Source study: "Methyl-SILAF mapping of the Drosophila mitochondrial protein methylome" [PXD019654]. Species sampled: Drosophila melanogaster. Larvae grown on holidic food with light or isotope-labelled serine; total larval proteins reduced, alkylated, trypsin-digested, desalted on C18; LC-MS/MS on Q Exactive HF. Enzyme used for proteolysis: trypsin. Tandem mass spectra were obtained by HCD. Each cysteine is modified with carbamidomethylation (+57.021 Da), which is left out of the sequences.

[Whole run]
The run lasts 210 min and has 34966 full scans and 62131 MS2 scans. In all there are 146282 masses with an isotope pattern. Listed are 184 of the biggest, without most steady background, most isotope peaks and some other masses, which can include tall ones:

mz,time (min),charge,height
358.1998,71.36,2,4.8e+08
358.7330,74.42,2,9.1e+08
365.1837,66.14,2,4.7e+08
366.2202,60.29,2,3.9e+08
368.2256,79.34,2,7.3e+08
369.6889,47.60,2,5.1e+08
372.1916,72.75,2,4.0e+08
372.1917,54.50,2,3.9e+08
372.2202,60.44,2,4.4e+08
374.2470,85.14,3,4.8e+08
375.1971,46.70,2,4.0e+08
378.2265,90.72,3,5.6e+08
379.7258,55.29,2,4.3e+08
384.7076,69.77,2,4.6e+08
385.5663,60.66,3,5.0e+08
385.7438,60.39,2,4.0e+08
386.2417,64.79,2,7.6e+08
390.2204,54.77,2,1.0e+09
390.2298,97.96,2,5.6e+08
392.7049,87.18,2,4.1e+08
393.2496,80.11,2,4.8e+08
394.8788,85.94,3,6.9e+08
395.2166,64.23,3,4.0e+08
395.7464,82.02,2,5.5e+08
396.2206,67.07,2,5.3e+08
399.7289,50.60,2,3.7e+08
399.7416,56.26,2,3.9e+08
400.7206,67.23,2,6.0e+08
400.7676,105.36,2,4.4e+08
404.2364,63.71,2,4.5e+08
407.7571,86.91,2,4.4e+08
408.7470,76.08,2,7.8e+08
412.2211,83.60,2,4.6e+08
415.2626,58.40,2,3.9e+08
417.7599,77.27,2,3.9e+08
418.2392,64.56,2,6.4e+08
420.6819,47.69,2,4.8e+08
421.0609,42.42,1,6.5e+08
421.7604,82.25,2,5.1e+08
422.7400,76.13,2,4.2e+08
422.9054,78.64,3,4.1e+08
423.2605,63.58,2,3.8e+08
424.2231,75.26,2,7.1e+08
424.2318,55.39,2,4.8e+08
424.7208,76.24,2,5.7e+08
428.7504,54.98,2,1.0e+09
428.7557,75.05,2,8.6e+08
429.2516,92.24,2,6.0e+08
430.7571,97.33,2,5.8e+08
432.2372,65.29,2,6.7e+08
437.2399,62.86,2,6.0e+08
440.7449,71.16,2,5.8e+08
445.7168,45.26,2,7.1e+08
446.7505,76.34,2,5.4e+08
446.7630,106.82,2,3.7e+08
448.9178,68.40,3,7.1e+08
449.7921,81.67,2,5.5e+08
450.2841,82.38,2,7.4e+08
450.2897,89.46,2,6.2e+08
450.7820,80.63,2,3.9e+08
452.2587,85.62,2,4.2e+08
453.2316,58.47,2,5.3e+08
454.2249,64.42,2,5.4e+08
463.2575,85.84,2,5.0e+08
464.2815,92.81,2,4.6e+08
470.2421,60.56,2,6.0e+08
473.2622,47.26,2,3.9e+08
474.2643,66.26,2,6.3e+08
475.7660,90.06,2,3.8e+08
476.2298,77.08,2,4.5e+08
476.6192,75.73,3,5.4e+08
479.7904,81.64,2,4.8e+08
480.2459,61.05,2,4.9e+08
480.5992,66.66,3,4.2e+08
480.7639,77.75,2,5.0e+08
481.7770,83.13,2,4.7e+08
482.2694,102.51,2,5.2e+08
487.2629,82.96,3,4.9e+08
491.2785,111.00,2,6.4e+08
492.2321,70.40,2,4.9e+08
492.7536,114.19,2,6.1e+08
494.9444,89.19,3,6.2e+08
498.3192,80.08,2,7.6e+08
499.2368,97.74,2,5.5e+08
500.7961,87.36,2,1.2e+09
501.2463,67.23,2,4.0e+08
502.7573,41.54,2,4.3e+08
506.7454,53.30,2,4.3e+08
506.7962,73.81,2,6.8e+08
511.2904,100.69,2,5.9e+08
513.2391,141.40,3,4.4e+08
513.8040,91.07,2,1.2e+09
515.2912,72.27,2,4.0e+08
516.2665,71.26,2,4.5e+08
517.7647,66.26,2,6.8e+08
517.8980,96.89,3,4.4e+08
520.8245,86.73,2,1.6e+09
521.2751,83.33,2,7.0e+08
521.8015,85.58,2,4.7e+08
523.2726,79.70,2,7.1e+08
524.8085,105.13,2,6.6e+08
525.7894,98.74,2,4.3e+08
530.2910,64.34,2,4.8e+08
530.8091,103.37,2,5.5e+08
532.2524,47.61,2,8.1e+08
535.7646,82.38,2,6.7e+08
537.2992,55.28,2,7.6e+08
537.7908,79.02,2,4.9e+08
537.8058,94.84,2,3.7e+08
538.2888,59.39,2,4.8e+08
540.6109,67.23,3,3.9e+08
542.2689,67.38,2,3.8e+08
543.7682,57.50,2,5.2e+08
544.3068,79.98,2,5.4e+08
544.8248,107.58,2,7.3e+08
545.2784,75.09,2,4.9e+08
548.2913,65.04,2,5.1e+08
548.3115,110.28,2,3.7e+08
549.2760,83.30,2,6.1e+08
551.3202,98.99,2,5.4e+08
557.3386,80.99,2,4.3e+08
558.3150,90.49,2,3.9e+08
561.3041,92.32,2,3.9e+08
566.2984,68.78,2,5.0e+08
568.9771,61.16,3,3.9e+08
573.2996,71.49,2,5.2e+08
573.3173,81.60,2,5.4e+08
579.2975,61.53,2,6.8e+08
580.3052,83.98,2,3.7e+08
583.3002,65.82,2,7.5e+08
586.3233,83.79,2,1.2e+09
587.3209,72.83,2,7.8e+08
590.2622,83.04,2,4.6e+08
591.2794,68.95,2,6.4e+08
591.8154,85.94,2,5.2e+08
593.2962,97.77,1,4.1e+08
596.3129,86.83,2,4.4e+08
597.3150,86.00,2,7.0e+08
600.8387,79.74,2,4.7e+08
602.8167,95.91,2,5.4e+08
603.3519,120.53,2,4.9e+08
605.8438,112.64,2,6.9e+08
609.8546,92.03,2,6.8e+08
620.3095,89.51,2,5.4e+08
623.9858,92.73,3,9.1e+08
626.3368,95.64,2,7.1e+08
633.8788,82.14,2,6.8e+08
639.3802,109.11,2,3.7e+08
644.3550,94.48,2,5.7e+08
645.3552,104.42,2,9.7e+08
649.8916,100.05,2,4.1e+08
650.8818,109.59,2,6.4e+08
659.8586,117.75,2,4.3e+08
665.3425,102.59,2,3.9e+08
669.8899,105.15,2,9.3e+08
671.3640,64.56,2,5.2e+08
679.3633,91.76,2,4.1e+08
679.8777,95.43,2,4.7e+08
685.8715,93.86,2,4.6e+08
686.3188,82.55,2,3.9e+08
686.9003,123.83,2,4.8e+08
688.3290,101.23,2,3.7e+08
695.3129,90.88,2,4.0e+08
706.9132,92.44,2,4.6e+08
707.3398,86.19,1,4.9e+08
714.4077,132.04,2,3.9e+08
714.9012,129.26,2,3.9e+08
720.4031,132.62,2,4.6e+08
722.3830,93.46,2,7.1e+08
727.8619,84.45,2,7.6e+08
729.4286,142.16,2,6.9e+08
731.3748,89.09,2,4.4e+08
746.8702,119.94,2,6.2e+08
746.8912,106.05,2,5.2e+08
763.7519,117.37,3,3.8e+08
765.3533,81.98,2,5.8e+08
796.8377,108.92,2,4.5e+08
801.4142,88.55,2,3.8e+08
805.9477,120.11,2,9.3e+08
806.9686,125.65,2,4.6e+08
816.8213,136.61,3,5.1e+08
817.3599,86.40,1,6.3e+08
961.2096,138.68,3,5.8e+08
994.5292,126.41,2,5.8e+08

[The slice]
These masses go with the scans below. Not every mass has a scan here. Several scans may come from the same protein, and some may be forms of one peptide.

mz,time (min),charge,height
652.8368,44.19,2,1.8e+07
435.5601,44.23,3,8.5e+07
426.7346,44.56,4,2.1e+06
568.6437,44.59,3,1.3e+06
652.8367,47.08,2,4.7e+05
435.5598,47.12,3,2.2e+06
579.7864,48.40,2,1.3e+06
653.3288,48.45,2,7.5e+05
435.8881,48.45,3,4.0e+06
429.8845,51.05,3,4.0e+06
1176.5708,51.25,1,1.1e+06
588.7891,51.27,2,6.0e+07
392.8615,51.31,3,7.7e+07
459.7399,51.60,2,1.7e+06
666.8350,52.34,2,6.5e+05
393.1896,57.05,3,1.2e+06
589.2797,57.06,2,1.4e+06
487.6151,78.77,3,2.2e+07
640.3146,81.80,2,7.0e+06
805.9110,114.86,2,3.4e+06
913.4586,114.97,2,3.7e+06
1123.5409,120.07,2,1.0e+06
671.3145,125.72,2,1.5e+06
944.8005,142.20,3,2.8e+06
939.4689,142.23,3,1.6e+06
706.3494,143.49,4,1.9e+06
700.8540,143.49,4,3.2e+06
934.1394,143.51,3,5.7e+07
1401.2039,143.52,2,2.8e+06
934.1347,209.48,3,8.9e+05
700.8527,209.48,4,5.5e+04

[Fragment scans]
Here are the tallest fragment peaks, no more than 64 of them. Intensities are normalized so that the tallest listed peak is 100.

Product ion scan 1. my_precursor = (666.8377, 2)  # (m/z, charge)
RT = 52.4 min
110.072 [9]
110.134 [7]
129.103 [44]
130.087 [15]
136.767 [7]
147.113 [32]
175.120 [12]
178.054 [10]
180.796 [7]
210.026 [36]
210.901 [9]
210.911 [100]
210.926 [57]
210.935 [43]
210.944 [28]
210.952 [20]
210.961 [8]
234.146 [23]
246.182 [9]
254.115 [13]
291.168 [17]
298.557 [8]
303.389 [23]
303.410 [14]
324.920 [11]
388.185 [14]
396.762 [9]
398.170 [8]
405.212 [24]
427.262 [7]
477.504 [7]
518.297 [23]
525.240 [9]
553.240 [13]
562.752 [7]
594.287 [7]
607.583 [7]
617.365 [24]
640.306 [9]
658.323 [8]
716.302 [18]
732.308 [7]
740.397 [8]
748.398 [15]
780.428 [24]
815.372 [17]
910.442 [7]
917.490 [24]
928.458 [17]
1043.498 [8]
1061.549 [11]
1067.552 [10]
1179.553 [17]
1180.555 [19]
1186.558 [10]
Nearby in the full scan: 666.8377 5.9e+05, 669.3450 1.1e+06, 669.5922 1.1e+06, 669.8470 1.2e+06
Explained peaks: 147.113 (y1 +K); 234.146 (y2 +S); 291.168 (y3 +G); 405.212 (y4 +N); 518.297 (y5 +I); 617.365 (y6 +V); 780.428 (y7 +Y); 917.490 (y8 +H); 1061.549 (y10 +GS); 553.240 (b5); 716.302 (b6 +Y); 815.372 (b7 +V); 928.458 (b8 +I); 1186.558 (b11 +NGS); 130.087 (y1-NH3); 388.185 (y4-NH3); 254.115 (b2-H2O); 398.170 (b4-H2O); 910.442 (b8-H2O); 129.103 (a1); 658.323 (prec-NH3++); 110.072 (immonium H)
Top candidate: [+27.9949]-KDGSHYVINGSK
Estimated confidence: fairly confident
Source protein: Short/branched chain specific acyl-CoA dehydrogenase, mitochondrial (GH07925p, Q9VVU1)

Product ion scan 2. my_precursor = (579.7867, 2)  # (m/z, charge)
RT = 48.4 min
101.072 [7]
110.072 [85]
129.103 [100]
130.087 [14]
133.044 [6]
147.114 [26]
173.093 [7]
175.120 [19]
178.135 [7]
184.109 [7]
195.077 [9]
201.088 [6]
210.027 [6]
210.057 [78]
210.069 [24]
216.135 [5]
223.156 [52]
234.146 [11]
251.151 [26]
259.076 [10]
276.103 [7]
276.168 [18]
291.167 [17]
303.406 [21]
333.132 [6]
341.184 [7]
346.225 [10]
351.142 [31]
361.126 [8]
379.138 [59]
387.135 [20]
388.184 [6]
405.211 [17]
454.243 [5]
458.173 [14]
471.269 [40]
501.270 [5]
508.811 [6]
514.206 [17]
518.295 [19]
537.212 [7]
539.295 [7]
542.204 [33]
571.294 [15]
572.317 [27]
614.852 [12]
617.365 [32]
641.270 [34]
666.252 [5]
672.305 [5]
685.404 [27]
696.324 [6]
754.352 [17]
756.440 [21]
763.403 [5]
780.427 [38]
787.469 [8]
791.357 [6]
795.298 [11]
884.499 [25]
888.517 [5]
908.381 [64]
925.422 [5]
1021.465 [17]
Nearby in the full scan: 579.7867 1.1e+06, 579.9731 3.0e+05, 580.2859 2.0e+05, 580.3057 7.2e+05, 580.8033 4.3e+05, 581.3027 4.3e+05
Compared with scan 1, the neutral mass is about 174.10 Da lighter. Recurring here: that scan's y1, y2, y3, y4, y5, y6 and y7. Moved by the same mass: scan 1's b5 to 379.138 (b4 here), b6 to 542.204 (b5 here), b7 to 641.270 (b6 here), b8 to 754.352 (b7 here).
Explained peaks: 147.114 (y1 +K); 234.146 (y2 +S); 291.167 (y3 +G); 405.211 (y4 +N); 518.295 (y5 +I); 617.365 (y6 +V); 780.427 (y7 +Y); 379.138 (b4); 542.204 (b5 +Y); 641.270 (b6 +V); 754.352 (b7 +I); 925.422 (b9 +NG); 129.103 (y1-H2O); 130.087 (y1-NH3); 216.135 (y2-H2O); 388.184 (y4-NH3); 501.270 (y5-NH3); 763.403 (y7-NH3); 361.126 (b4-H2O); 351.142 (a4); 514.206 (a5); 110.072 (immonium H)
Top candidate: D[-18.0106]GSHYVINGSK
Estimated confidence: leaning
Other contenders: DGS[-18.0106]HYVINGSK - doubtful
Too few site-determining ions to place the modification firmly.
Source protein: Short/branched chain specific acyl-CoA dehydrogenase, mitochondrial (GH07925p, Q9VVU1)

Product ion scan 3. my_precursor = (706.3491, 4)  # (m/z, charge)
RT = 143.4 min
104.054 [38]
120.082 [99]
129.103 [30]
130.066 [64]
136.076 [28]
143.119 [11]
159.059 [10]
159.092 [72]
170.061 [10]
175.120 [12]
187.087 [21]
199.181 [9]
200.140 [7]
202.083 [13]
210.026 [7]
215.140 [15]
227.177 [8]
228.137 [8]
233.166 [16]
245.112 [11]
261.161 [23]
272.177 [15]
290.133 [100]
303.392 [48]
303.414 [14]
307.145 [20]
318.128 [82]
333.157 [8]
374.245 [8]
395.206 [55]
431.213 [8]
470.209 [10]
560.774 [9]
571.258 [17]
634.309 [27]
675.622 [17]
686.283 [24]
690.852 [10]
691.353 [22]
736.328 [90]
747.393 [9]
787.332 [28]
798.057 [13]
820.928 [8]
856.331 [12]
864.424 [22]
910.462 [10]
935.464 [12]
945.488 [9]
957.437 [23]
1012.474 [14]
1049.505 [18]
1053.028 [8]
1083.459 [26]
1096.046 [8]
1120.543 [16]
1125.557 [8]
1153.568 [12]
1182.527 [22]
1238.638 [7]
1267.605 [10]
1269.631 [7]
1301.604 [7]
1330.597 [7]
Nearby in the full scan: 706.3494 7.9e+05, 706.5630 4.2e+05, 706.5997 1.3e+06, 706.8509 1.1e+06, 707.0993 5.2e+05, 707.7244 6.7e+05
Explained peaks: 175.120 (y1 +R); 395.206 (y3 +GY); 736.328 (y6 +PED); 864.424 (y7 +K); 935.464 (y8 +A); 1049.505 (y9 +N); 1120.543 (y10 +A); 560.774 (y10++); 1267.605 (y11 +F); 634.309 (y11++); 690.852 (y12++ +I); 747.393 (y13++ +L); 820.928 (y14++ +F); 1096.046 (y20++); 798.057 (y22+++ +SN); 318.128 (b2 +MW); 431.213 (b3 +I); 856.331 (b7); 1083.459 (b10 +VAG); 1182.527 (b11 +V); 290.133 (a2); 199.181 (int(LI-CO)); 200.140 (int(AK)); 202.083 (int(SN)); 227.177 (int(LI)); 228.137 (int(VAG)); 233.166 (int(FL-CO)); 261.161 (int(FL)); 333.157 (int(FAN)); 374.245 (int(FLI)); 104.054 (immonium M); 120.082 (immonium F); 136.076 (immonium Y); 159.092 (immonium W)
Top candidate: MWISNSDVAGVFLIFANAKPEDGYR, carrying a sodium ion in place of a proton (+21.982 Da) at an undetermined site
Estimated confidence: fairly confident
Source protein: Short/branched chain specific acyl-CoA dehydrogenase, mitochondrial (GH07925p, Q9VVU1)

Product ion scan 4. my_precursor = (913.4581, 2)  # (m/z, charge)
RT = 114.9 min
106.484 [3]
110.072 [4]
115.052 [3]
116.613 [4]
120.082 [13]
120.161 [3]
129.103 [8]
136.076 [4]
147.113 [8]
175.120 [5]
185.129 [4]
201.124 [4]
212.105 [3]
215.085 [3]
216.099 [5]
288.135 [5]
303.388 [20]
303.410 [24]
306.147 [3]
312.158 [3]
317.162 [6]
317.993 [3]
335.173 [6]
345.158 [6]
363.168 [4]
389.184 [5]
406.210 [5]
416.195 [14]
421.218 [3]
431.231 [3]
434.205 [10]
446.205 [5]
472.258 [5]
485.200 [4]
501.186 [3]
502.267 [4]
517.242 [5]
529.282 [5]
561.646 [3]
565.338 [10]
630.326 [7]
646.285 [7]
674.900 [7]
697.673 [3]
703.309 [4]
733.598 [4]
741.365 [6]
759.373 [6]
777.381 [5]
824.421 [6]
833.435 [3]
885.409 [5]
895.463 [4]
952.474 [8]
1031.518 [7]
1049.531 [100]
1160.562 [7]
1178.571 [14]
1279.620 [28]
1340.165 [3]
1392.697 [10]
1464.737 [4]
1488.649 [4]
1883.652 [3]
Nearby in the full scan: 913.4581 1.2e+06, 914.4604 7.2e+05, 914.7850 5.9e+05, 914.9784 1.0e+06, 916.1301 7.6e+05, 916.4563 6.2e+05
Explained peaks: 147.113 (y1 +K); 565.338 (y5); 824.421 (y8 +GSD); 895.463 (y9 +A); 952.474 (y10 +G); 1049.531 (y11 +P); 1178.571 (y12 +E); 1279.620 (y13 +T); 1392.697 (y14 +L); 216.099 (b3 +AGS); 363.168 (b4 +F); 434.205 (b5 +A); 777.381 (b8 +LTE); 129.103 (y1-H2O); 1031.518 (y11-H2O); 1160.562 (y12-H2O); 345.158 (b4-H2O); 416.195 (b5-H2O); 529.282 (b6-H2O); 630.326 (b7-H2O); 759.373 (b8-H2O); 335.173 (a4); 406.210 (a5); 185.129 (int(AL)); 201.124 (int(SL)); 288.135 (int(SFA-H2O)); 306.147 (int(SFA)); 485.200 (int(PGAGSD)); 120.082 (immonium F)
Top candidate: AGSFALTEPGAGSDAFSLK
Estimated confidence: confident
Source protein: Short/branched chain specific acyl-CoA dehydrogenase, mitochondrial (GH07925p, Q9VVU1)

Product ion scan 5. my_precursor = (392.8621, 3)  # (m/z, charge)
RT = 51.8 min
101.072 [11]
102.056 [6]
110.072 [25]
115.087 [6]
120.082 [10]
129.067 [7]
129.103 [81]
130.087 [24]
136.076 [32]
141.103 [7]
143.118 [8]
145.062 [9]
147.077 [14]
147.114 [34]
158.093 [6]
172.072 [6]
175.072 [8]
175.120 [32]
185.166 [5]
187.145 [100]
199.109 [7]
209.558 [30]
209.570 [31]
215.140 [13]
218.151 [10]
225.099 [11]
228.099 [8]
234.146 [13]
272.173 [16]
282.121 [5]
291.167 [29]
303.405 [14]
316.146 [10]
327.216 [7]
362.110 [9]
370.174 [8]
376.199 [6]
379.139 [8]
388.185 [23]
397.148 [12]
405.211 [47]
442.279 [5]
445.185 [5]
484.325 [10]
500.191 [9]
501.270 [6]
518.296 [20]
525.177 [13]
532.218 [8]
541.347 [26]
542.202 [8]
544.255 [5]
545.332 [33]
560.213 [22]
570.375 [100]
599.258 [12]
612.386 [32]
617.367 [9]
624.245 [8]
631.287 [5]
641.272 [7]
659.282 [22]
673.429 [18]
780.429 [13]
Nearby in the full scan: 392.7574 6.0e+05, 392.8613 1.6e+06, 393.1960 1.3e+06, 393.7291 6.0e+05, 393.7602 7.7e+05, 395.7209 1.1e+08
Compared with scan 1, this peptide measures about 156.10 Da lighter. Recurring here: that scan's y1, y2, y3, y4, y5, y6 and y7. Moved by the same mass: scan 1's b5 to 397.148 (b4 here), b6 to 560.213 (b5 here), b7 to 659.282 (b6 here).
Explained peaks: 147.114 (y1 +K); 234.146 (y2 +S); 291.167 (y3 +G); 405.211 (y4 +N); 518.296 (y5 +I); 617.367 (y6 +V); 780.429 (y7 +Y); 397.148 (b4); 560.213 (b5 +Y); 659.282 (b6 +V); 129.103 (y1-H2O); 130.087 (y1-NH3); 388.185 (y4-NH3); 501.270 (y5-NH3); 379.139 (b4-H2O); 542.202 (b5-H2O); 641.272 (b6-H2O); 145.062 (a2); 532.218 (a5); 631.287 (a6); 282.121 (int(GSH)); 445.185 (int(GSHY)); 110.072 (immonium H); 136.076 (immonium Y)
Top candidate: DGSHYVINGSK
Estimated confidence: confident
Source protein: Short/branched chain specific acyl-CoA dehydrogenase, mitochondrial (GH07925p, Q9VVU1)

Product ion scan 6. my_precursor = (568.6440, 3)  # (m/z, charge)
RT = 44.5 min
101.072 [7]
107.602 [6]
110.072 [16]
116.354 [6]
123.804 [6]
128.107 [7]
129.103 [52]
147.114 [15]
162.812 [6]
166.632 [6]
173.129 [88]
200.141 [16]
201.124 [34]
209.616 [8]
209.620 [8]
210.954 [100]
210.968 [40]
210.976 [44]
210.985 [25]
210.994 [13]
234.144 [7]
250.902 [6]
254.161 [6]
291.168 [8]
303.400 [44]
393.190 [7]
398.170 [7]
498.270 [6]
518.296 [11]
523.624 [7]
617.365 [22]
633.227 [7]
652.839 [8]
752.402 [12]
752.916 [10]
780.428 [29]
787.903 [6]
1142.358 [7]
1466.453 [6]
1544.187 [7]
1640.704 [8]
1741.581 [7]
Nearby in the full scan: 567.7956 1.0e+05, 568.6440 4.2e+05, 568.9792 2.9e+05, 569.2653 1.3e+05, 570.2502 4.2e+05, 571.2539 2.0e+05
Relative to scan 5, the neutral mass is about 527.35 Da heavier. Recurring here: scan 5's y1, y2, y3, y5, y6 and y7.
Explained peaks: 147.114 (y1 +K); 234.144 (y2 +S); 291.168 (y3 +G); 518.296 (y5 +IN); 617.365 (y6 +V); 780.428 (y7 +Y); 652.839 (y12++); 752.402 (y14++ +AK); 201.124 (b2 +TV); 129.103 (y1-H2O); 173.129 (a2); 110.072 (immonium H)
Top candidate: TVAKKDGSHYVINGSK
Estimated confidence: confident
Source protein: Short/branched chain specific acyl-CoA dehydrogenase, mitochondrial (GH07925p, Q9VVU1)

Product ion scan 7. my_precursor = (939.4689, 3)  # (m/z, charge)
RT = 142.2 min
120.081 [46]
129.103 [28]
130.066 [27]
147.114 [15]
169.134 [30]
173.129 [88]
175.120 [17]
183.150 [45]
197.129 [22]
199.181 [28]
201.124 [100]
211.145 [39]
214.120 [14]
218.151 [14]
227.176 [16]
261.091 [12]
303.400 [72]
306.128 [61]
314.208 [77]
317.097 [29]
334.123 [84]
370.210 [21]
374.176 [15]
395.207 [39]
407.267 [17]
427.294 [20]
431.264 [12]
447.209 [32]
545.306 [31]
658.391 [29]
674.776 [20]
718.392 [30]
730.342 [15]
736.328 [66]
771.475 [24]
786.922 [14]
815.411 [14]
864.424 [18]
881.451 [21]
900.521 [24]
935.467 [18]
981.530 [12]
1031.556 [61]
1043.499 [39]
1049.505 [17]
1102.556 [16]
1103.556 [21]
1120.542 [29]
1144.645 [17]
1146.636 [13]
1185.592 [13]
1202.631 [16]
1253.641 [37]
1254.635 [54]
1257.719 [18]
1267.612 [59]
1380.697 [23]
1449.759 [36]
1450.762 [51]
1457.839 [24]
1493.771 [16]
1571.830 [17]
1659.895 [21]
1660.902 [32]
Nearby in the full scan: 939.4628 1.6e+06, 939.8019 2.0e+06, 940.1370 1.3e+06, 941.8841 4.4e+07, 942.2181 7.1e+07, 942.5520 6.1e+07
Against scan 3, this peptide measures about 5.98 Da lighter. The peaks in common include scan 3's y1, y3, y6, y7, y8, y9, y10 and y11.
Explained peaks: 175.120 (y1 +R); 395.207 (y3 +GY); 736.328 (y6 +PED); 864.424 (y7 +K); 935.467 (y8 +A); 1049.505 (y9 +N); 1120.542 (y10 +A); 1267.612 (y11 +F); 1380.697 (y12 +I); 1493.771 (y13 +L); 1185.592 (y22++); 334.123 (b2 +M[+15.9949]W); 447.209 (b3 +I); 306.128 (a2); 120.081 (immonium F)
Top candidate: M[+15.9949]WISNSDVAGVFLIFANAKPEDGYR
Estimated confidence: confident
Source protein: Short/branched chain specific acyl-CoA dehydrogenase, mitochondrial (GH07925p, Q9VVU1)

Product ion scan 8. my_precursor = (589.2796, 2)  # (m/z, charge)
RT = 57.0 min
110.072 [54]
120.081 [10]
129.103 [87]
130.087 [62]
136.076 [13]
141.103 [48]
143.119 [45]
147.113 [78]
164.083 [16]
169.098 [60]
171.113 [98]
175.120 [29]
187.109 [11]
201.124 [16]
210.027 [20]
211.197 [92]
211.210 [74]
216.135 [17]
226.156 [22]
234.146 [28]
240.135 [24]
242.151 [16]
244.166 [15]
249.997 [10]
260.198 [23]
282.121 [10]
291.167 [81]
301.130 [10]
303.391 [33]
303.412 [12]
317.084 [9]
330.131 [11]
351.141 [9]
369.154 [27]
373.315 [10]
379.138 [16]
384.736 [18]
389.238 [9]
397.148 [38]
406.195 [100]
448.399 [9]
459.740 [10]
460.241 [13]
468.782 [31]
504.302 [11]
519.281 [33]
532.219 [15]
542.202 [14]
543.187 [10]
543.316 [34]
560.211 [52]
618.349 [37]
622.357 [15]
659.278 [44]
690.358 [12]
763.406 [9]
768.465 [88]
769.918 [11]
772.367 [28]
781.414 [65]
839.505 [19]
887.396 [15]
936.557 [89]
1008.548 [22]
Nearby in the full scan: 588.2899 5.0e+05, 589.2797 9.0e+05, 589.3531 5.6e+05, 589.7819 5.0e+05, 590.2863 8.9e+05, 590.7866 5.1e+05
Relative to scan 5, the neutral mass is about 0.98 Da heavier. The peaks in common include that scan's b4, b5, b6, y1, y2 and y3. Shifted by that mass: that scan's y4 to 406.195, y5 to 519.281, y6 to 618.349, y7 to 781.414.
Explained peaks: 147.113 (y1 +K); 234.146 (y2 +S); 291.167 (y3 +G); 406.195 (y4 +N[+0.9840]); 519.281 (y5 +I); 618.349 (y6 +V); 781.414 (y7 +Y); 459.740 (y8++ +H); 397.148 (b4); 560.211 (b5 +Y); 659.278 (b6 +V); 772.367 (b7 +I); 887.396 (b8 +N[+0.9840]); 129.103 (y1-H2O); 130.087 (y1-NH3); 216.135 (y2-H2O); 763.406 (y7-H2O); 379.138 (b4-H2O); 542.202 (b5-H2O); 369.154 (a4); 532.219 (a5); 282.121 (int(GSH)); 110.072 (immonium H); 136.076 (immonium Y)
Top candidate: DGSHYVIN[+0.9840]GSK
Estimated confidence: confident
Source protein: Short/branched chain specific acyl-CoA dehydrogenase, mitochondrial (GH07925p, Q9VVU1)

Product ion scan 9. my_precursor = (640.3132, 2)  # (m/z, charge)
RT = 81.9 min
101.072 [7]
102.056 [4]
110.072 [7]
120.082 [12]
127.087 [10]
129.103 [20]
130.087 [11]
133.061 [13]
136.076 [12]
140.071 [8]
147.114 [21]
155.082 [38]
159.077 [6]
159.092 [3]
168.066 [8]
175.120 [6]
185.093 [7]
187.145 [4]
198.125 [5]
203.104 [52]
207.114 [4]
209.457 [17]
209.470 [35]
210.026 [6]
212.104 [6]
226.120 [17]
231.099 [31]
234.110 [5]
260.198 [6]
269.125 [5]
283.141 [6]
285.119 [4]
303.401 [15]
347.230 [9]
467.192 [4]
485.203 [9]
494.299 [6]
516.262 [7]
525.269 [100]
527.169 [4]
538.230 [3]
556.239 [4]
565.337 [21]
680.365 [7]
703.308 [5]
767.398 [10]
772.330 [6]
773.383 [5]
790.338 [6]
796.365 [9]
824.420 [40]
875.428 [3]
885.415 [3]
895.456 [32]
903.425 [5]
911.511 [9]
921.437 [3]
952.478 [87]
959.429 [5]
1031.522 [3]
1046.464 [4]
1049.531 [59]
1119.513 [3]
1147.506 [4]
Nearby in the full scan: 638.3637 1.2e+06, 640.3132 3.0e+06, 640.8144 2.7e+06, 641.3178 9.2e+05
Against scan 4, this peptide measures about 546.29 Da lighter. Recurring here: that scan's y1, y5, y8, y9, y10 and y11.
Explained peaks: 147.114 (y1 +K); 260.198 (y2 +L); 347.230 (y3 +S); 494.299 (y4 +F); 565.337 (y5 +A); 680.365 (y6 +D); 767.398 (y7 +S); 824.420 (y8 +G); 895.456 (y9 +A); 952.478 (y10 +G); 1049.531 (y11 +P); 525.269 (y11++); 231.099 (b2 +TE); 129.103 (y1-H2O); 130.087 (y1-NH3); 1031.522 (y11-H2O); 516.262 (y11-H2O++); 203.104 (a2); 127.087 (int(PG-CO)); 155.082 (int(PG)); 226.120 (int(PGA)); 283.141 (int(PGAG)); 485.203 (int(PGAGSD)); 102.056 (immonium E); 120.082 (immonium F)
Top candidate: TEPGAGSDAFSLK
Estimated confidence: confident
Source protein: Short/branched chain specific acyl-CoA dehydrogenase, mitochondrial (GH07925p, Q9VVU1)

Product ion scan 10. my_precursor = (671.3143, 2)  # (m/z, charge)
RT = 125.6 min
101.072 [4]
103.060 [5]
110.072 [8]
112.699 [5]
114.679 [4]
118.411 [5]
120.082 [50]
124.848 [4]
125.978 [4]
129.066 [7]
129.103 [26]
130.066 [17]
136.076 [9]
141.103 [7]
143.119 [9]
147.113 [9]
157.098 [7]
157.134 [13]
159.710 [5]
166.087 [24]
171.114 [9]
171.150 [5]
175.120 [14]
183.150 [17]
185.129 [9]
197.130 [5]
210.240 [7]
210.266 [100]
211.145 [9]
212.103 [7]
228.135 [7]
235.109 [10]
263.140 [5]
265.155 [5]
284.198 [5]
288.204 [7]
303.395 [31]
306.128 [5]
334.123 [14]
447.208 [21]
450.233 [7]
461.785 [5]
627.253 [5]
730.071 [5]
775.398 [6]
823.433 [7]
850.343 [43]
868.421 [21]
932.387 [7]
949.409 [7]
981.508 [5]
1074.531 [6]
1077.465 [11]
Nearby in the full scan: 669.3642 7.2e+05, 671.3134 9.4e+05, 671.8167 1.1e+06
Explained peaks: 166.087 (y1 +F); 265.155 (y2 +V); 334.123 (b2 +M[+15.9949]W); 447.208 (b3 +I); 850.343 (b7); 949.409 (b8 +V); 1077.465 (b10 +AG); 932.387 (b8-NH3); 306.128 (a2); 228.135 (int(VAG)); 120.082 (immonium F)
Top candidate: M[+15.9949]WISNSDVAGVF
Estimated confidence: leaning
Other contenders: MW[+15.9949]ISNSDVAGVF - doubtful
Too few site-determining ions to place the modification firmly.
Source protein: Short/branched chain specific acyl-CoA dehydrogenase, mitochondrial (GH07925p, Q9VVU1)

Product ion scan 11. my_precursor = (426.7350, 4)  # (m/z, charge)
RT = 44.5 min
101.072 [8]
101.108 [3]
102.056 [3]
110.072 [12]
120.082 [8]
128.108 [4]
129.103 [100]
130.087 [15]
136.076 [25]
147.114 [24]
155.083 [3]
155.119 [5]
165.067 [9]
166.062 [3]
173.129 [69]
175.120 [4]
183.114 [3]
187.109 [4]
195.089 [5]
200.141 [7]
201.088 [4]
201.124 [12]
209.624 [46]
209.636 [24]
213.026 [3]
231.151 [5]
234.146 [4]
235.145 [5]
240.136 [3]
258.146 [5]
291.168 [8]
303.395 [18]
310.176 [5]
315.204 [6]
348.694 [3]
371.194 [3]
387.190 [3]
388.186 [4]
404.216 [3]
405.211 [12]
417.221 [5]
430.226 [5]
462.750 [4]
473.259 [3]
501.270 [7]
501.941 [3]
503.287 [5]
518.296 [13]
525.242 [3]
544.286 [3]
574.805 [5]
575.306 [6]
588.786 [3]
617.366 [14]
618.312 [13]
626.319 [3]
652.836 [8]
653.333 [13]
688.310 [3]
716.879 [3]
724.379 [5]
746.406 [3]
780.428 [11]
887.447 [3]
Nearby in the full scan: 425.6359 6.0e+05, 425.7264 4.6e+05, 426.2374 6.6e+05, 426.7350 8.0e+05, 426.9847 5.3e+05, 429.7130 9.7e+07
The same neutral mass as scan 6, in a different charge state and at about the same time. Recurring here: scan 6's b2, y1, y2, y3, y5, y6, y7 and y12++.
Explained peaks: 147.114 (y1 +K); 234.146 (y2 +S); 291.168 (y3 +G); 405.211 (y4 +N); 518.296 (y5 +I); 617.366 (y6 +V); 780.428 (y7 +Y); 588.786 (y11++); 652.836 (y12++ +K); 716.879 (y13++ +K); 501.941 (y14+++ +A); 201.124 (b2 +TV); 462.750 (b9++); 544.286 (b10++ +Y); 129.103 (y1-H2O); 130.087 (y1-NH3); 388.186 (y4-NH3); 501.270 (y5-NH3); 183.114 (b2-H2O); 173.129 (a2); 200.141 (int(AK)); 101.108 (immonium K); 110.072 (immonium H); 136.076 (immonium Y)
Top candidate: TVAKKDGSHYVINGSK
Estimated confidence: confident
Source protein: Short/branched chain specific acyl-CoA dehydrogenase, mitochondrial (GH07925p, Q9VVU1)

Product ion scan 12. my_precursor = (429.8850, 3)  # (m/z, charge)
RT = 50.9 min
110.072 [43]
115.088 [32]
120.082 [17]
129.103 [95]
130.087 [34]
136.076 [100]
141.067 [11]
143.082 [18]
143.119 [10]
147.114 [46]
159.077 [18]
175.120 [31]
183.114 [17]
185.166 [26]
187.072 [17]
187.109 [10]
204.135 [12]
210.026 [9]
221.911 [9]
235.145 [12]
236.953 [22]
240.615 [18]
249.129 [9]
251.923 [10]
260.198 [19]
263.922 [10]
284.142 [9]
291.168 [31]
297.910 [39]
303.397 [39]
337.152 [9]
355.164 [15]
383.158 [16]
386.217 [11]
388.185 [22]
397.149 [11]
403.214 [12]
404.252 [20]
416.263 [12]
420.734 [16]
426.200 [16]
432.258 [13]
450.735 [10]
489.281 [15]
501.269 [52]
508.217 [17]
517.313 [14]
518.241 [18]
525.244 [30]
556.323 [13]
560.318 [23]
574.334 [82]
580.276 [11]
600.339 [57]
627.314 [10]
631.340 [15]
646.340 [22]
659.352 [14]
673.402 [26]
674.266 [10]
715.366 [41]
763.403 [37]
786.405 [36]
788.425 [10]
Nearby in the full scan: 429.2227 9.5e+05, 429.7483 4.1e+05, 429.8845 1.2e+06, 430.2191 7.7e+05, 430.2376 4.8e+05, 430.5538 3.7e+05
Explained peaks: 147.114 (y1 +K); 291.168 (y3 +GS); 501.269 (y5 +IN[-17.0265]); 600.339 (y6 +V); 763.403 (y7 +Y); 580.276 (y11++); 388.185 (b4); 525.244 (b5 +H); 450.735 (b8++ +YVI); 129.103 (y1-H2O); 130.087 (y1-NH3); 508.217 (b5-NH3); 355.164 (int(IN[-17.0265]GS)); 397.149 (int(DGSH)); 110.072 (immonium H); 136.076 (immonium Y)
Top candidate: KDGSHYVIN[-17.0265]GSK
Estimated confidence: leaning
Source protein: Short/branched chain specific acyl-CoA dehydrogenase, mitochondrial (GH07925p, Q9VVU1), if the peptide is right

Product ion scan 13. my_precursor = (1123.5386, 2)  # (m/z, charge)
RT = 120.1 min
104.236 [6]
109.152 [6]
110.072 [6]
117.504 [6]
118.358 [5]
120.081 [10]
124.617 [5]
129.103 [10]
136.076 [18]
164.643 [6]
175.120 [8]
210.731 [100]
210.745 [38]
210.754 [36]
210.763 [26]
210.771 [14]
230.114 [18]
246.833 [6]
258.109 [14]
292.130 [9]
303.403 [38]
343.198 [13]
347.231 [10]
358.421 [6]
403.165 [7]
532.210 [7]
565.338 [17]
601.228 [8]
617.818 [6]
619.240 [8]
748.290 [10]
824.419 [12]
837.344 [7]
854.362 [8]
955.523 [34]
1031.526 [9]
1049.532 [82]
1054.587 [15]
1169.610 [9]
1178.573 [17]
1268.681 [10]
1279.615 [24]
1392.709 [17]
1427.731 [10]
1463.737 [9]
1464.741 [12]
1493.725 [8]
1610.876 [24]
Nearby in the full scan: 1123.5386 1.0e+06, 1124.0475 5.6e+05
Compared with scan 4, this peptide measures about 420.16 Da heavier. Shared peaks include scan 4's y5, y8, y11, y12, y13 and y14. Moved by the same mass: that scan's b5 to 854.362 (b8 here).
Explained peaks: 347.231 (y3 +SLK); 565.338 (y5 +AF); 824.419 (y8 +GSD); 1049.532 (y11 +PGA); 1178.573 (y12 +E); 1279.615 (y13 +T); 1392.709 (y14 +L); 1463.737 (y15 +A); 258.109 (b2 +QE); 854.362 (b8); 129.103 (y1-H2O); 1031.526 (y11-H2O); 403.165 (b3-H2O); 532.210 (b5-NH3); 619.240 (b6-NH3); 837.344 (b8-NH3); 230.114 (a2); 292.130 (int(YAG)); 120.081 (immonium F); 136.076 (immonium Y); 1464.741 (y15 13C)
Top candidate: QEYAGSFALTEPGAGSDAFSLK
Estimated confidence: fairly confident
Source protein: Short/branched chain specific acyl-CoA dehydrogenase, mitochondrial (GH07925p, Q9VVU1)

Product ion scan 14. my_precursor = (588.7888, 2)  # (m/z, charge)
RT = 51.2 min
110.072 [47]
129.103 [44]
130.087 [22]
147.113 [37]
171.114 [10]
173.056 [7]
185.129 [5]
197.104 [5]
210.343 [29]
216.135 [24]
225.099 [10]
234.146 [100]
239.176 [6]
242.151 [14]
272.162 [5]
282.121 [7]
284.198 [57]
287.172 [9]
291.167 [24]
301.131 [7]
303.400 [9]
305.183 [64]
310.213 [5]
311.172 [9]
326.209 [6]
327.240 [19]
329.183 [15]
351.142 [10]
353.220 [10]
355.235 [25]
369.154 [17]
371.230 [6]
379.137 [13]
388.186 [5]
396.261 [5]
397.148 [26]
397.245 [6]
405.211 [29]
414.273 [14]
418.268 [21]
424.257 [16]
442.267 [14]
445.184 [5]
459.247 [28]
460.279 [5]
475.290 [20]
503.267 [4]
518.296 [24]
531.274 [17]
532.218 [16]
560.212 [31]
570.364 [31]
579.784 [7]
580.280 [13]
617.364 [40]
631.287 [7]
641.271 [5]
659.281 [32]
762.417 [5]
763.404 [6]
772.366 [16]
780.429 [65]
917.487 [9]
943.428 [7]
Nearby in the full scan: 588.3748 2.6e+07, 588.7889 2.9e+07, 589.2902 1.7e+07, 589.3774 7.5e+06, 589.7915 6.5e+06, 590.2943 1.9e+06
The same neutral mass as scan 5, at another charge. Shared peaks include scan 5's b6, y1, y2, y3, y4, y5, y6 and y7.
Explained peaks: 147.113 (y1 +K); 234.146 (y2 +S); 291.167 (y3 +G); 405.211 (y4 +N); 518.296 (y5 +I); 617.364 (y6 +V); 780.429 (y7 +Y); 917.487 (y8 +H); 459.247 (y8++); 531.274 (y10++ +GS); 173.056 (b2 +DG); 397.148 (b4 +SH); 560.212 (b5 +Y); 659.281 (b6 +V); 772.366 (b7 +I); 943.428 (b9 +NG); 129.103 (y1-H2O); 130.087 (y1-NH3); 216.135 (y2-H2O); 388.186 (y4-NH3); 762.417 (y7-H2O); 763.404 (y7-NH3); 379.137 (b4-H2O); 641.271 (b6-H2O); 369.154 (a4); 532.218 (a5); 631.287 (a6); 579.784 (prec-H2O++); 580.280 (prec-NH3++); 197.104 (int(SH-CO)); 225.099 (int(SH)); 282.121 (int(GSH)); 301.131 (int(HY)); 445.184 (int(GSHY)); 110.072 (immonium H)
Top candidate: DGSHYVINGSK
Estimated confidence: confident
Source protein: Short/branched chain specific acyl-CoA dehydrogenase, mitochondrial (GH07925p, Q9VVU1)

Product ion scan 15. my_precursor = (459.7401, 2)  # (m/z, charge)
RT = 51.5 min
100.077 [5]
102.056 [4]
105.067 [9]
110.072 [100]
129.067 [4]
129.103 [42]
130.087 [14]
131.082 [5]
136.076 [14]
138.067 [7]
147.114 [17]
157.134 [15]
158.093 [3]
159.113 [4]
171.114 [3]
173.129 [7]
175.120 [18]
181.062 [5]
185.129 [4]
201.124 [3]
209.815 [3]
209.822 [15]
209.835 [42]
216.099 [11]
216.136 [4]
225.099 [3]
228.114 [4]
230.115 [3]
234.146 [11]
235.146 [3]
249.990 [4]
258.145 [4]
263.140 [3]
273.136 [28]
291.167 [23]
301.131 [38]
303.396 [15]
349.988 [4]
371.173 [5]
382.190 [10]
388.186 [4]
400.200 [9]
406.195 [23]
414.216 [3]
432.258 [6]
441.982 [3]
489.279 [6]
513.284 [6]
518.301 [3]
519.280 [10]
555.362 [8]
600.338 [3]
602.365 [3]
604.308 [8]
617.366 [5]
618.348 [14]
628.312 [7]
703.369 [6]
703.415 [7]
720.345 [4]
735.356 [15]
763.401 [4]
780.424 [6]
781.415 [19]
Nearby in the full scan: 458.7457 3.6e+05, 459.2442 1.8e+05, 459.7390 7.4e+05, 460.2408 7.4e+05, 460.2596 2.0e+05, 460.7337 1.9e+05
Explained peaks: 147.114 (y1 +K); 234.146 (y2 +S); 291.167 (y3 +G); 406.195 (y4 +N[+0.9840]); 519.280 (y5 +L); 618.348 (y6 +V); 781.415 (y7 +Y); 301.131 (b2 +HY); 400.200 (b3 +V); 513.284 (b4 +L); 628.312 (b5 +N[+0.9840]); 129.103 (y1-H2O); 130.087 (y1-NH3); 216.136 (y2-H2O); 388.186 (y4-H2O); 600.338 (y6-H2O); 763.401 (y7-H2O); 382.190 (b3-H2O); 273.136 (a2); 235.146 (int(YV-CO)); 263.140 (int(YV)); 110.072 (immonium H); 136.076 (immonium Y)
Top candidate: HYVLN[+0.9840]GSK
Estimated confidence: tentative
Other contenders: HYVIN[+0.9840]GSK - tentative
Leucine and isoleucine cannot be told apart here.
Source protein: Short/branched chain specific acyl-CoA dehydrogenase, mitochondrial (GH07925p, Q9VVU1)

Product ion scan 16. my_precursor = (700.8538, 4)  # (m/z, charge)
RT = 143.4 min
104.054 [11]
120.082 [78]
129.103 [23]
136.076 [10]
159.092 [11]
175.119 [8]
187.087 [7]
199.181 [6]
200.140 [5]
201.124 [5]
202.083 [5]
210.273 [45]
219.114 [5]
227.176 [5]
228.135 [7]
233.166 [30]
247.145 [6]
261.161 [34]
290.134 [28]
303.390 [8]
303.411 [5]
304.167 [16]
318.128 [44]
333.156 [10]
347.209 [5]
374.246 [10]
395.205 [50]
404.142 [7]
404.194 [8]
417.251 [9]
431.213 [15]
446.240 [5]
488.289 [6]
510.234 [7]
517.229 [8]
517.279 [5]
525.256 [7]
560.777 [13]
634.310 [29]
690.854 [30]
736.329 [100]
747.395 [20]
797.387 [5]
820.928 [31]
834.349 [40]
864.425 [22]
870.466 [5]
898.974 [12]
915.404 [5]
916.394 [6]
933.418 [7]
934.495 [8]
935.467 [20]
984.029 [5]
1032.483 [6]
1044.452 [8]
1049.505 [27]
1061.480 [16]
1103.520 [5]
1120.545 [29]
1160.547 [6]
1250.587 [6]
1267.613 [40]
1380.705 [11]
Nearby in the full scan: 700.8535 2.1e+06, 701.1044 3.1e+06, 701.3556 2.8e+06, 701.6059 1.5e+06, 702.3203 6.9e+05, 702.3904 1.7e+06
Compared with scan 7, the neutral mass is about 16.00 Da lighter. Shared peaks include that scan's y3, y6, y7, y8, y9, y10, y11 and y12. Shifted by that mass: that scan's b2 to 318.128, b3 to 431.213.
Explained peaks: 175.119 (y1 +R); 395.205 (y3 +GY); 510.234 (y4 +D); 736.329 (y6 +PE); 864.425 (y7 +K); 935.467 (y8 +A); 1049.505 (y9 +N); 525.256 (y9++); 1120.545 (y10 +A); 560.777 (y10++); 1267.613 (y11 +F); 634.310 (y11++); 1380.705 (y12 +I); 690.854 (y12++); 747.395 (y13++ +L); 820.928 (y14++ +F); 870.466 (y15++ +V); 898.974 (y16++ +G); 934.495 (y17++ +A); 984.029 (y18++ +V); 318.128 (b2 +MW); 431.213 (b3 +I); 834.349 (b7); 933.418 (b8 +V); 1061.480 (b10 +AG); 1160.547 (b11 +V); 1032.483 (y9-NH3); 1103.520 (y10-NH3); 1250.587 (y11-NH3); 915.404 (b8-H2O); 916.394 (b8-NH3); 1044.452 (b10-NH3); 290.134 (a2); 199.181 (int(LI-CO)); 200.140 (int(AK)); 201.124 (int(IS)); 202.083 (int(SN)); 219.114 (int(FA)); 227.176 (int(LI)); 228.135 (int(VAG)); 233.166 (int(FL-CO)); 247.145 (int(VF)); 261.161 (int(FL)); 304.167 (int(GVF)); 333.156 (int(FAN)); 374.246 (int(FLI)); 404.142 (int(SNSD)); 404.194 (int(FANA)); 417.251 (int(GVFL)); 446.240 (int(IFAN)); 104.054 (immonium M); 120.082 (immonium F); 136.076 (immonium Y); 159.092 (immonium W)
Top candidate: MWISNSDVAGVFLIFANAKPEDGYR
Estimated confidence: confident
Source protein: Short/branched chain specific acyl-CoA dehydrogenase, mitochondrial (GH07925p, Q9VVU1)

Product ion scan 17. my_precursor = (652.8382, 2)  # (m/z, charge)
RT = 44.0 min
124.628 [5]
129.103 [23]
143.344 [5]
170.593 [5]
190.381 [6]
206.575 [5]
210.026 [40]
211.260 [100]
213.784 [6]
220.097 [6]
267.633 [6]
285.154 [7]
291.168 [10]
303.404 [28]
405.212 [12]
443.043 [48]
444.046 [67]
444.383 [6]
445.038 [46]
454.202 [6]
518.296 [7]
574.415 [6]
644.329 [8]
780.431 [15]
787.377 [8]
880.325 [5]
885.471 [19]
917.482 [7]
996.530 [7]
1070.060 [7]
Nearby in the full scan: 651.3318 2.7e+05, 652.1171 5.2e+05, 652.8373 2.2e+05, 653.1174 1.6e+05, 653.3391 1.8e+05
Compared with scan 1, the neutral mass is about 28.00 Da lighter. Recurring here: scan 1's y3, y4, y5, y7 and y8. Moved by the same mass: that scan's b7 to 787.377.
Explained peaks: 291.168 (y3 +GSK); 405.212 (y4 +N); 518.296 (y5 +I); 780.431 (y7 +YV); 917.482 (y8 +H); 787.377 (b7); 129.103 (y1-H2O); 644.329 (prec-NH3++)
Top candidate: KDGSHYVINGSK
Estimated confidence: fairly confident
Source protein: Short/branched chain specific acyl-CoA dehydrogenase, mitochondrial (GH07925p, Q9VVU1)

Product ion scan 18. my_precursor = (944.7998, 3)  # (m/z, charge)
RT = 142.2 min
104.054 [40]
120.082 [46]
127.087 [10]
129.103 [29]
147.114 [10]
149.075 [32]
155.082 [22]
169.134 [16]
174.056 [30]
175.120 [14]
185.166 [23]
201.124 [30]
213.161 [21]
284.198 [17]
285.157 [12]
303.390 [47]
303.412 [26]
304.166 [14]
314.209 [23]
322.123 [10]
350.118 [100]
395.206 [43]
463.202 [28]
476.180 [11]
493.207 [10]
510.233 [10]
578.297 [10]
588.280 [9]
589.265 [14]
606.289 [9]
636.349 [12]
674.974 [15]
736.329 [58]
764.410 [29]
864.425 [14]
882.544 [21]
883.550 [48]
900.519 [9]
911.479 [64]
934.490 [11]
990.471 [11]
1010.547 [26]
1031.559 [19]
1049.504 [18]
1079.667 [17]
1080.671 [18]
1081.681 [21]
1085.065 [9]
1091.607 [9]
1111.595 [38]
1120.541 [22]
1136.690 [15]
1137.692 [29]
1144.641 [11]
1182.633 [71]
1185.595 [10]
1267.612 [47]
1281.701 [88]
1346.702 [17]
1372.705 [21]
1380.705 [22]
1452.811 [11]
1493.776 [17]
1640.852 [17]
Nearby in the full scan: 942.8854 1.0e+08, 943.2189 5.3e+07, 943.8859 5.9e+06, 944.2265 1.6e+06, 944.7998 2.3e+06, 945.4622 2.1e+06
Relative to scan 7, this peptide measures about 15.99 Da heavier. Recurring here: that scan's y6, y7, y9, y10, y11, y12, y13 and y22++. Moved by the same mass: scan 7's b2 to 350.118, b3 to 463.202.
Explained peaks: 175.120 (y1 +R); 395.206 (y3 +GY); 510.233 (y4 +D); 736.329 (y6 +PE); 864.425 (y7 +K); 1049.504 (y9 +NA); 1120.541 (y10 +A); 1267.612 (y11 +F); 1380.705 (y12 +I); 1493.776 (y13 +L); 1640.852 (y14 +F); 934.490 (y17++ +AGV); 1085.065 (y20++ +SDV); 1185.595 (y22++ +SN); 350.118 (b2 +M[+15.9949]W[+15.9949]); 463.202 (b3 +I); 493.207 (y4-NH3); 322.123 (a2); 304.166 (int(GVF)); 104.054 (immonium M); 120.082 (immonium F)
Top candidate: M[+15.9949]W[+15.9949]ISNSDVAGVFLIFANAKPEDGYR
Estimated confidence: fairly confident
Source protein: Short/branched chain specific acyl-CoA dehydrogenase, mitochondrial (GH07925p, Q9VVU1)

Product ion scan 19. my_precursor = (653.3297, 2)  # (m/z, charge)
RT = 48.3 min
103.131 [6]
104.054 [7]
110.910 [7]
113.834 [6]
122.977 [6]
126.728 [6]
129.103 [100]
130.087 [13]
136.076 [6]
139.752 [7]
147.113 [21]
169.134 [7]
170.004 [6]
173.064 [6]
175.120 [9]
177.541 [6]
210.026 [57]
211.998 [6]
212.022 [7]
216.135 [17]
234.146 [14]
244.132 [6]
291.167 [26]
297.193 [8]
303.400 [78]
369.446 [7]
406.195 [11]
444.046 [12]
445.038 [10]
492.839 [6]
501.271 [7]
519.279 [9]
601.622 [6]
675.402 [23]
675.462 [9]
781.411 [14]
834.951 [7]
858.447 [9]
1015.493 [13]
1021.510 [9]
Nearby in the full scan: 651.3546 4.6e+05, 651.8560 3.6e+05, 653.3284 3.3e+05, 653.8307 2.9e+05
Against scan 17, the neutral mass is about 0.98 Da heavier. Shared peaks include that scan's y3. Moved by the same mass: that scan's y4 to 406.195, y5 to 519.279, y7 to 781.411.
Explained peaks: 147.113 (y1 +K); 234.146 (y2 +S); 291.167 (y3 +G); 406.195 (y4 +N[+0.9840]); 519.279 (y5 +I); 781.411 (y7 +YV); 244.132 (b2 +KD); 1015.493 (b9); 129.103 (y1-H2O); 130.087 (y1-NH3); 501.271 (y5-H2O); 216.135 (a2); 136.076 (immonium Y)
Top candidate: KDGSHYVIN[+0.9840]GSK
Estimated confidence: confident
Source protein: Short/branched chain specific acyl-CoA dehydrogenase, mitochondrial (GH07925p, Q9VVU1)

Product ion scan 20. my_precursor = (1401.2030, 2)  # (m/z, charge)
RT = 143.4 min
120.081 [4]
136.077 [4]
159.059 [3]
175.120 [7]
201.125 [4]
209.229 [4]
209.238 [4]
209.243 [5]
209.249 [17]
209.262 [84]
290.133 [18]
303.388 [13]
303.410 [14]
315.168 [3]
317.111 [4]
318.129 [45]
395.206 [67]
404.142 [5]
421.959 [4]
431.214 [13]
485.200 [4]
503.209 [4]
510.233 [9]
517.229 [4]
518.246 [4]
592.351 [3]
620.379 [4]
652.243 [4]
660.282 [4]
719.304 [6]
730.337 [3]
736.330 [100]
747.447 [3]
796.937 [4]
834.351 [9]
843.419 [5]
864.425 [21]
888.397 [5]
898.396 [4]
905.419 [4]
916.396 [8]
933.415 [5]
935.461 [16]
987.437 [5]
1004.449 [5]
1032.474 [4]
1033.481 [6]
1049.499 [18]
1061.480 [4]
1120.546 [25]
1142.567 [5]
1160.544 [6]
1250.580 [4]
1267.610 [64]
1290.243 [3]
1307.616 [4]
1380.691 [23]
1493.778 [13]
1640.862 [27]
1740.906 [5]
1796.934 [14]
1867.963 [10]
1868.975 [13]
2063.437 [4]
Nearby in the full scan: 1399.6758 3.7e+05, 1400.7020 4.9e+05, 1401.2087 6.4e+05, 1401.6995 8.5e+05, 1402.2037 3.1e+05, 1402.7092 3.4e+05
Explained peaks: 175.120 (y1 +R); 395.206 (y3 +GY); 510.233 (y4 +D); 736.330 (y6 +PE); 864.425 (y7 +K); 935.461 (y8 +A); 1049.499 (y9 +N); 1120.546 (y10 +A); 1267.610 (y11 +F); 1380.691 (y12 +I); 1493.778 (y13 +L); 1640.862 (y14 +F); 1796.934 (y16 +GV); 1867.963 (y17 +A); 318.129 (b2 +MW); 431.214 (b3 +I); 518.246 (b4 +S); 834.351 (b7 +NSD); 933.415 (b8 +V); 1004.449 (b9 +A); 1061.480 (b10 +G); 1160.544 (b11 +V); 1307.616 (b12 +F); 1032.474 (y9-NH3); 1250.580 (y11-NH3); 916.396 (b8-NH3); 987.437 (b9-NH3); 290.133 (a2); 905.419 (a8); 1033.481 (a10); 201.125 (int(IS)); 315.168 (int(ISN)); 317.111 (int(NSD)); 404.142 (int(SNSD)); 120.081 (immonium F); 136.077 (immonium Y); 1868.975 (y17 13C)
Top candidate: MWISNSDVAGVFLIFANAKPEDGYR as its M+1 isotope
Estimated confidence: confident
Source protein: Short/branched chain specific acyl-CoA dehydrogenase, mitochondrial (GH07925p, Q9VVU1)

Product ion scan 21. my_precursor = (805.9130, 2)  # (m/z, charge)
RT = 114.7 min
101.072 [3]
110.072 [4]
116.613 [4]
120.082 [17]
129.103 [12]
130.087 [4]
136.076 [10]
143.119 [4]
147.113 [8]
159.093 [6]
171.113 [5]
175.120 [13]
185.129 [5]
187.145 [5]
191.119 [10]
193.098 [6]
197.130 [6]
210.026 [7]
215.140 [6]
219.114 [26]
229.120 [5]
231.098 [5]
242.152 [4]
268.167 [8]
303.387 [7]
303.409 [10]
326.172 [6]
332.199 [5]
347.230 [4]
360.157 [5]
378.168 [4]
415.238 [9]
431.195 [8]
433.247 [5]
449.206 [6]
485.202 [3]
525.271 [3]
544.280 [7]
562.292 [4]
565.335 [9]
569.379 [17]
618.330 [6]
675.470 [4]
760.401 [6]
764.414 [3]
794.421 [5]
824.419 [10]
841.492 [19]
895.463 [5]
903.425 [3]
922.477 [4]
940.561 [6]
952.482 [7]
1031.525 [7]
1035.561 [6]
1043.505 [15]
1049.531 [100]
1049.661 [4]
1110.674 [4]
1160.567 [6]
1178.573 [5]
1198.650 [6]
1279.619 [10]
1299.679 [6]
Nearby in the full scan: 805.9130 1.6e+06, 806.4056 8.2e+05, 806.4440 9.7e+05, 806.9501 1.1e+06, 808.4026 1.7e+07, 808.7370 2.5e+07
Relative to scan 4, the neutral mass is about 215.09 Da lighter. The peaks in common include that scan's y1, y5, y8, y9, y10, y11, y12 and y13. Shifted by that mass: scan 4's b5 to 219.114 (b2 here), b8 to 562.292 (b5 here).
Explained peaks: 147.113 (y1 +K); 347.230 (y3 +SL); 565.335 (y5 +AF); 824.419 (y8 +GSD); 895.463 (y9 +A); 952.482 (y10 +G); 1049.531 (y11 +P); 525.271 (y11++); 1178.573 (y12 +E); 1279.619 (y13 +T); 219.114 (b2 +FA); 332.199 (b3 +L); 433.247 (b4 +T); 562.292 (b5 +E); 129.103 (y1-H2O); 130.087 (y1-NH3); 1031.525 (y11-H2O); 1160.567 (y12-H2O); 415.238 (b4-H2O); 544.280 (b5-H2O); 191.119 (a2); 185.129 (int(AL)); 187.145 (int(LT-CO)); 197.130 (int(LT-H2O)); 215.140 (int(LT)); 231.098 (int(TE)); 485.202 (int(PGAGSD)); 120.082 (immonium F)
Top candidate: FALTEPGAGSDAFSLK
Estimated confidence: confident
Source protein: Short/branched chain specific acyl-CoA dehydrogenase, mitochondrial (GH07925p, Q9VVU1)

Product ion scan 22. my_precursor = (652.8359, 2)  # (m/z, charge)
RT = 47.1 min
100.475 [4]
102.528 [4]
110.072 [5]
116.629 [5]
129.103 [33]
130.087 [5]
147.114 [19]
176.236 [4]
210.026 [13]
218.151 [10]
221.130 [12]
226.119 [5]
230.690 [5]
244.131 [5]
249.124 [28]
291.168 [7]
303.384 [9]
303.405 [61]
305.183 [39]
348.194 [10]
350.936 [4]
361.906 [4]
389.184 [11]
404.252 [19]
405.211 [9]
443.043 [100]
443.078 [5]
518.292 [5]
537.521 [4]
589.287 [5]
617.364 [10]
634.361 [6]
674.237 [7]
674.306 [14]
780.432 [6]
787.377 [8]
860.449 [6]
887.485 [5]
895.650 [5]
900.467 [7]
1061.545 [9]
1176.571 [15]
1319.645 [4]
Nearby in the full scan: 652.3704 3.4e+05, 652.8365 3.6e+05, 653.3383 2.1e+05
The same precursor as scan 17, but 3 min later. The peaks in common include scan 17's b7, y3, y4, y5 and y7.
Explained peaks: 147.114 (y1 +K); 291.168 (y3 +GS); 405.211 (y4 +N); 518.292 (y5 +I); 617.364 (y6 +V); 780.432 (y7 +Y); 1061.545 (y10 +GSH); 1176.571 (y11 +D); 244.131 (b2 +KD); 787.377 (b7); 900.467 (b8 +I); 129.103 (y1-H2O); 130.087 (y1-NH3); 226.119 (b2-H2O); 110.072 (immonium H)
Top candidate: KDGSHYVINGSK
Estimated confidence: confident
Source protein: Short/branched chain specific acyl-CoA dehydrogenase, mitochondrial (GH07925p, Q9VVU1)

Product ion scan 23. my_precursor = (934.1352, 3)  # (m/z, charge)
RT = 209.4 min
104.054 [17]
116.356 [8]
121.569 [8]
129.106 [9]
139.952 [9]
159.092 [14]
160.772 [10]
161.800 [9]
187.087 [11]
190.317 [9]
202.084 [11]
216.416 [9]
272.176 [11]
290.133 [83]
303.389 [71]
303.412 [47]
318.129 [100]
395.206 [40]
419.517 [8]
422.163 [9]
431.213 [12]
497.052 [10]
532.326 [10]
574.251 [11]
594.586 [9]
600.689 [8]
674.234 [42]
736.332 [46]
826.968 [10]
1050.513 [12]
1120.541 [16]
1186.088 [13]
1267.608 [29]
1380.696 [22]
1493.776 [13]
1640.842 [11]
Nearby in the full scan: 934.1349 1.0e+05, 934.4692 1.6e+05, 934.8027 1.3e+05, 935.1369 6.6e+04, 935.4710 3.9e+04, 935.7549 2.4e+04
Same neutral mass as scan 16, at another charge, but 66 min later. The peaks in common include that scan's b2, b3, y3, y6, y10, y11 and y12.
Explained peaks: 395.206 (y3 +GYR); 736.332 (y6 +PED); 1120.541 (y10); 1267.608 (y11 +F); 1380.696 (y12 +I); 1493.776 (y13 +L); 1640.842 (y14 +F); 318.129 (b2 +MW); 431.213 (b3 +I); 290.133 (a2); 202.084 (int(SN)); 104.054 (immonium M); 159.092 (immonium W)
Top candidate: MWISNSDVAGVFLIFANAKPEDGYR
Estimated confidence: fairly confident
Source protein: Short/branched chain specific acyl-CoA dehydrogenase, mitochondrial (GH07925p, Q9VVU1)

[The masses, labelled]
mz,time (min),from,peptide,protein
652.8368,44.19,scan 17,KDGSHYVINGSK,"Short/branched chain specific acyl-CoA dehydrogenase, mitochondrial (Q9VVU1)"
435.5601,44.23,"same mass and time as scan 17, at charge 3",KDGSHYVINGSK,"Short/branched chain specific acyl-CoA dehydrogenase, mitochondrial (Q9VVU1)"
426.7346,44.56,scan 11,TVAKKDGSHYVINGSK,"Short/branched chain specific acyl-CoA dehydrogenase, mitochondrial (Q9VVU1)"
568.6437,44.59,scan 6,TVAKKDGSHYVINGSK,"Short/branched chain specific acyl-CoA dehydrogenase, mitochondrial (Q9VVU1)"
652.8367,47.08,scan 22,KDGSHYVINGSK,"Short/branched chain specific acyl-CoA dehydrogenase, mitochondrial (Q9VVU1)"
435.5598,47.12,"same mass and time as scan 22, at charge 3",KDGSHYVINGSK,"Short/branched chain specific acyl-CoA dehydrogenase, mitochondrial (Q9VVU1)"
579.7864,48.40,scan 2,D[-18.0106]GSHYVINGSK (site uncertain),"Short/branched chain specific acyl-CoA dehydrogenase, mitochondrial (Q9VVU1)"
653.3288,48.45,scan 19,KDGSHYVIN[+0.9840]GSK,"Short/branched chain specific acyl-CoA dehydrogenase, mitochondrial (Q9VVU1)"
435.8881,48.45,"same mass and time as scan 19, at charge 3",KDGSHYVIN[+0.9840]GSK,"Short/branched chain specific acyl-CoA dehydrogenase, mitochondrial (Q9VVU1)"
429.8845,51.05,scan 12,KDGSHYVIN[-17.0265]GSK (uncertain),"Short/branched chain specific acyl-CoA dehydrogenase, mitochondrial (Q9VVU1), if the peptide is right"
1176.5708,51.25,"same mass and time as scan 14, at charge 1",DGSHYVINGSK,"Short/branched chain specific acyl-CoA dehydrogenase, mitochondrial (Q9VVU1)"
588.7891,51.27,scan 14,DGSHYVINGSK,"Short/branched chain specific acyl-CoA dehydrogenase, mitochondrial (Q9VVU1)"
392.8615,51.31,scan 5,DGSHYVINGSK,"Short/branched chain specific acyl-CoA dehydrogenase, mitochondrial (Q9VVU1)"
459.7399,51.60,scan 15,HYVLN[+0.9840]GSK (I or L uncertain),"Short/branched chain specific acyl-CoA dehydrogenase, mitochondrial (Q9VVU1)"
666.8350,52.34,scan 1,[+27.9949]-KDGSHYVINGSK,"Short/branched chain specific acyl-CoA dehydrogenase, mitochondrial (Q9VVU1)"
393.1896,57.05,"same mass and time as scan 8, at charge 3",DGSHYVIN[+0.9840]GSK,"Short/branched chain specific acyl-CoA dehydrogenase, mitochondrial (Q9VVU1)"
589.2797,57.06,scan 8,DGSHYVIN[+0.9840]GSK,"Short/branched chain specific acyl-CoA dehydrogenase, mitochondrial (Q9VVU1)"
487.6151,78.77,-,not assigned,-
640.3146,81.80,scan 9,TEPGAGSDAFSLK,"Short/branched chain specific acyl-CoA dehydrogenase, mitochondrial (Q9VVU1)"
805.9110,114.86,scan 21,FALTEPGAGSDAFSLK,"Short/branched chain specific acyl-CoA dehydrogenase, mitochondrial (Q9VVU1)"
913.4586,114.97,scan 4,AGSFALTEPGAGSDAFSLK,"Short/branched chain specific acyl-CoA dehydrogenase, mitochondrial (Q9VVU1)"
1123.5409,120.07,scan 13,QEYAGSFALTEPGAGSDAFSLK,"Short/branched chain specific acyl-CoA dehydrogenase, mitochondrial (Q9VVU1)"
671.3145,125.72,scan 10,M[+15.9949]WISNSDVAGVF (site uncertain),"Short/branched chain specific acyl-CoA dehydrogenase, mitochondrial (Q9VVU1)"
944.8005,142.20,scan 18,M[+15.9949]W[+15.9949]ISNSDVAGVFLIFANAKPEDGYR,"Short/branched chain specific acyl-CoA dehydrogenase, mitochondrial (Q9VVU1)"
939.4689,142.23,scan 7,M[+15.9949]WISNSDVAGVFLIFANAKPEDGYR,"Short/branched chain specific acyl-CoA dehydrogenase, mitochondrial (Q9VVU1)"
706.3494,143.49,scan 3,"MWISNSDVAGVFLIFANAKPEDGYR and a sodium ion in place of a proton (+21.982 Da), position not fixed by the fragments","Short/branched chain specific acyl-CoA dehydrogenase, mitochondrial (Q9VVU1)"
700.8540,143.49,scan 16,MWISNSDVAGVFLIFANAKPEDGYR,"Short/branched chain specific acyl-CoA dehydrogenase, mitochondrial (Q9VVU1)"
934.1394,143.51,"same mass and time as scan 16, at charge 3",MWISNSDVAGVFLIFANAKPEDGYR,"Short/branched chain specific acyl-CoA dehydrogenase, mitochondrial (Q9VVU1)"
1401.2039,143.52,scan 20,MWISNSDVAGVFLIFANAKPEDGYR as its M+1 isotope,"Short/branched chain specific acyl-CoA dehydrogenase, mitochondrial (Q9VVU1)"
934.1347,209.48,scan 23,MWISNSDVAGVFLIFANAKPEDGYR,"Short/branched chain specific acyl-CoA dehydrogenase, mitochondrial (Q9VVU1)"
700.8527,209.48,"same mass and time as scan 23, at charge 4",MWISNSDVAGVFLIFANAKPEDGYR,"Short/branched chain specific acyl-CoA dehydrogenase, mitochondrial (Q9VVU1)"

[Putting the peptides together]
- Scans 1, 2, 3, 4, 5, 6, 7, 8, 9, 10, 11, 13, 14, 15, 16, 17, 18, 19, 20, 21, 22 and 23: 10 peptides of Short/branched chain specific acyl-CoA dehydrogenase, mitochondrial (GH07925p, Q9VVU1). These scans cover residues 148-210 of its 414 residues. Scan 12 may belong here too.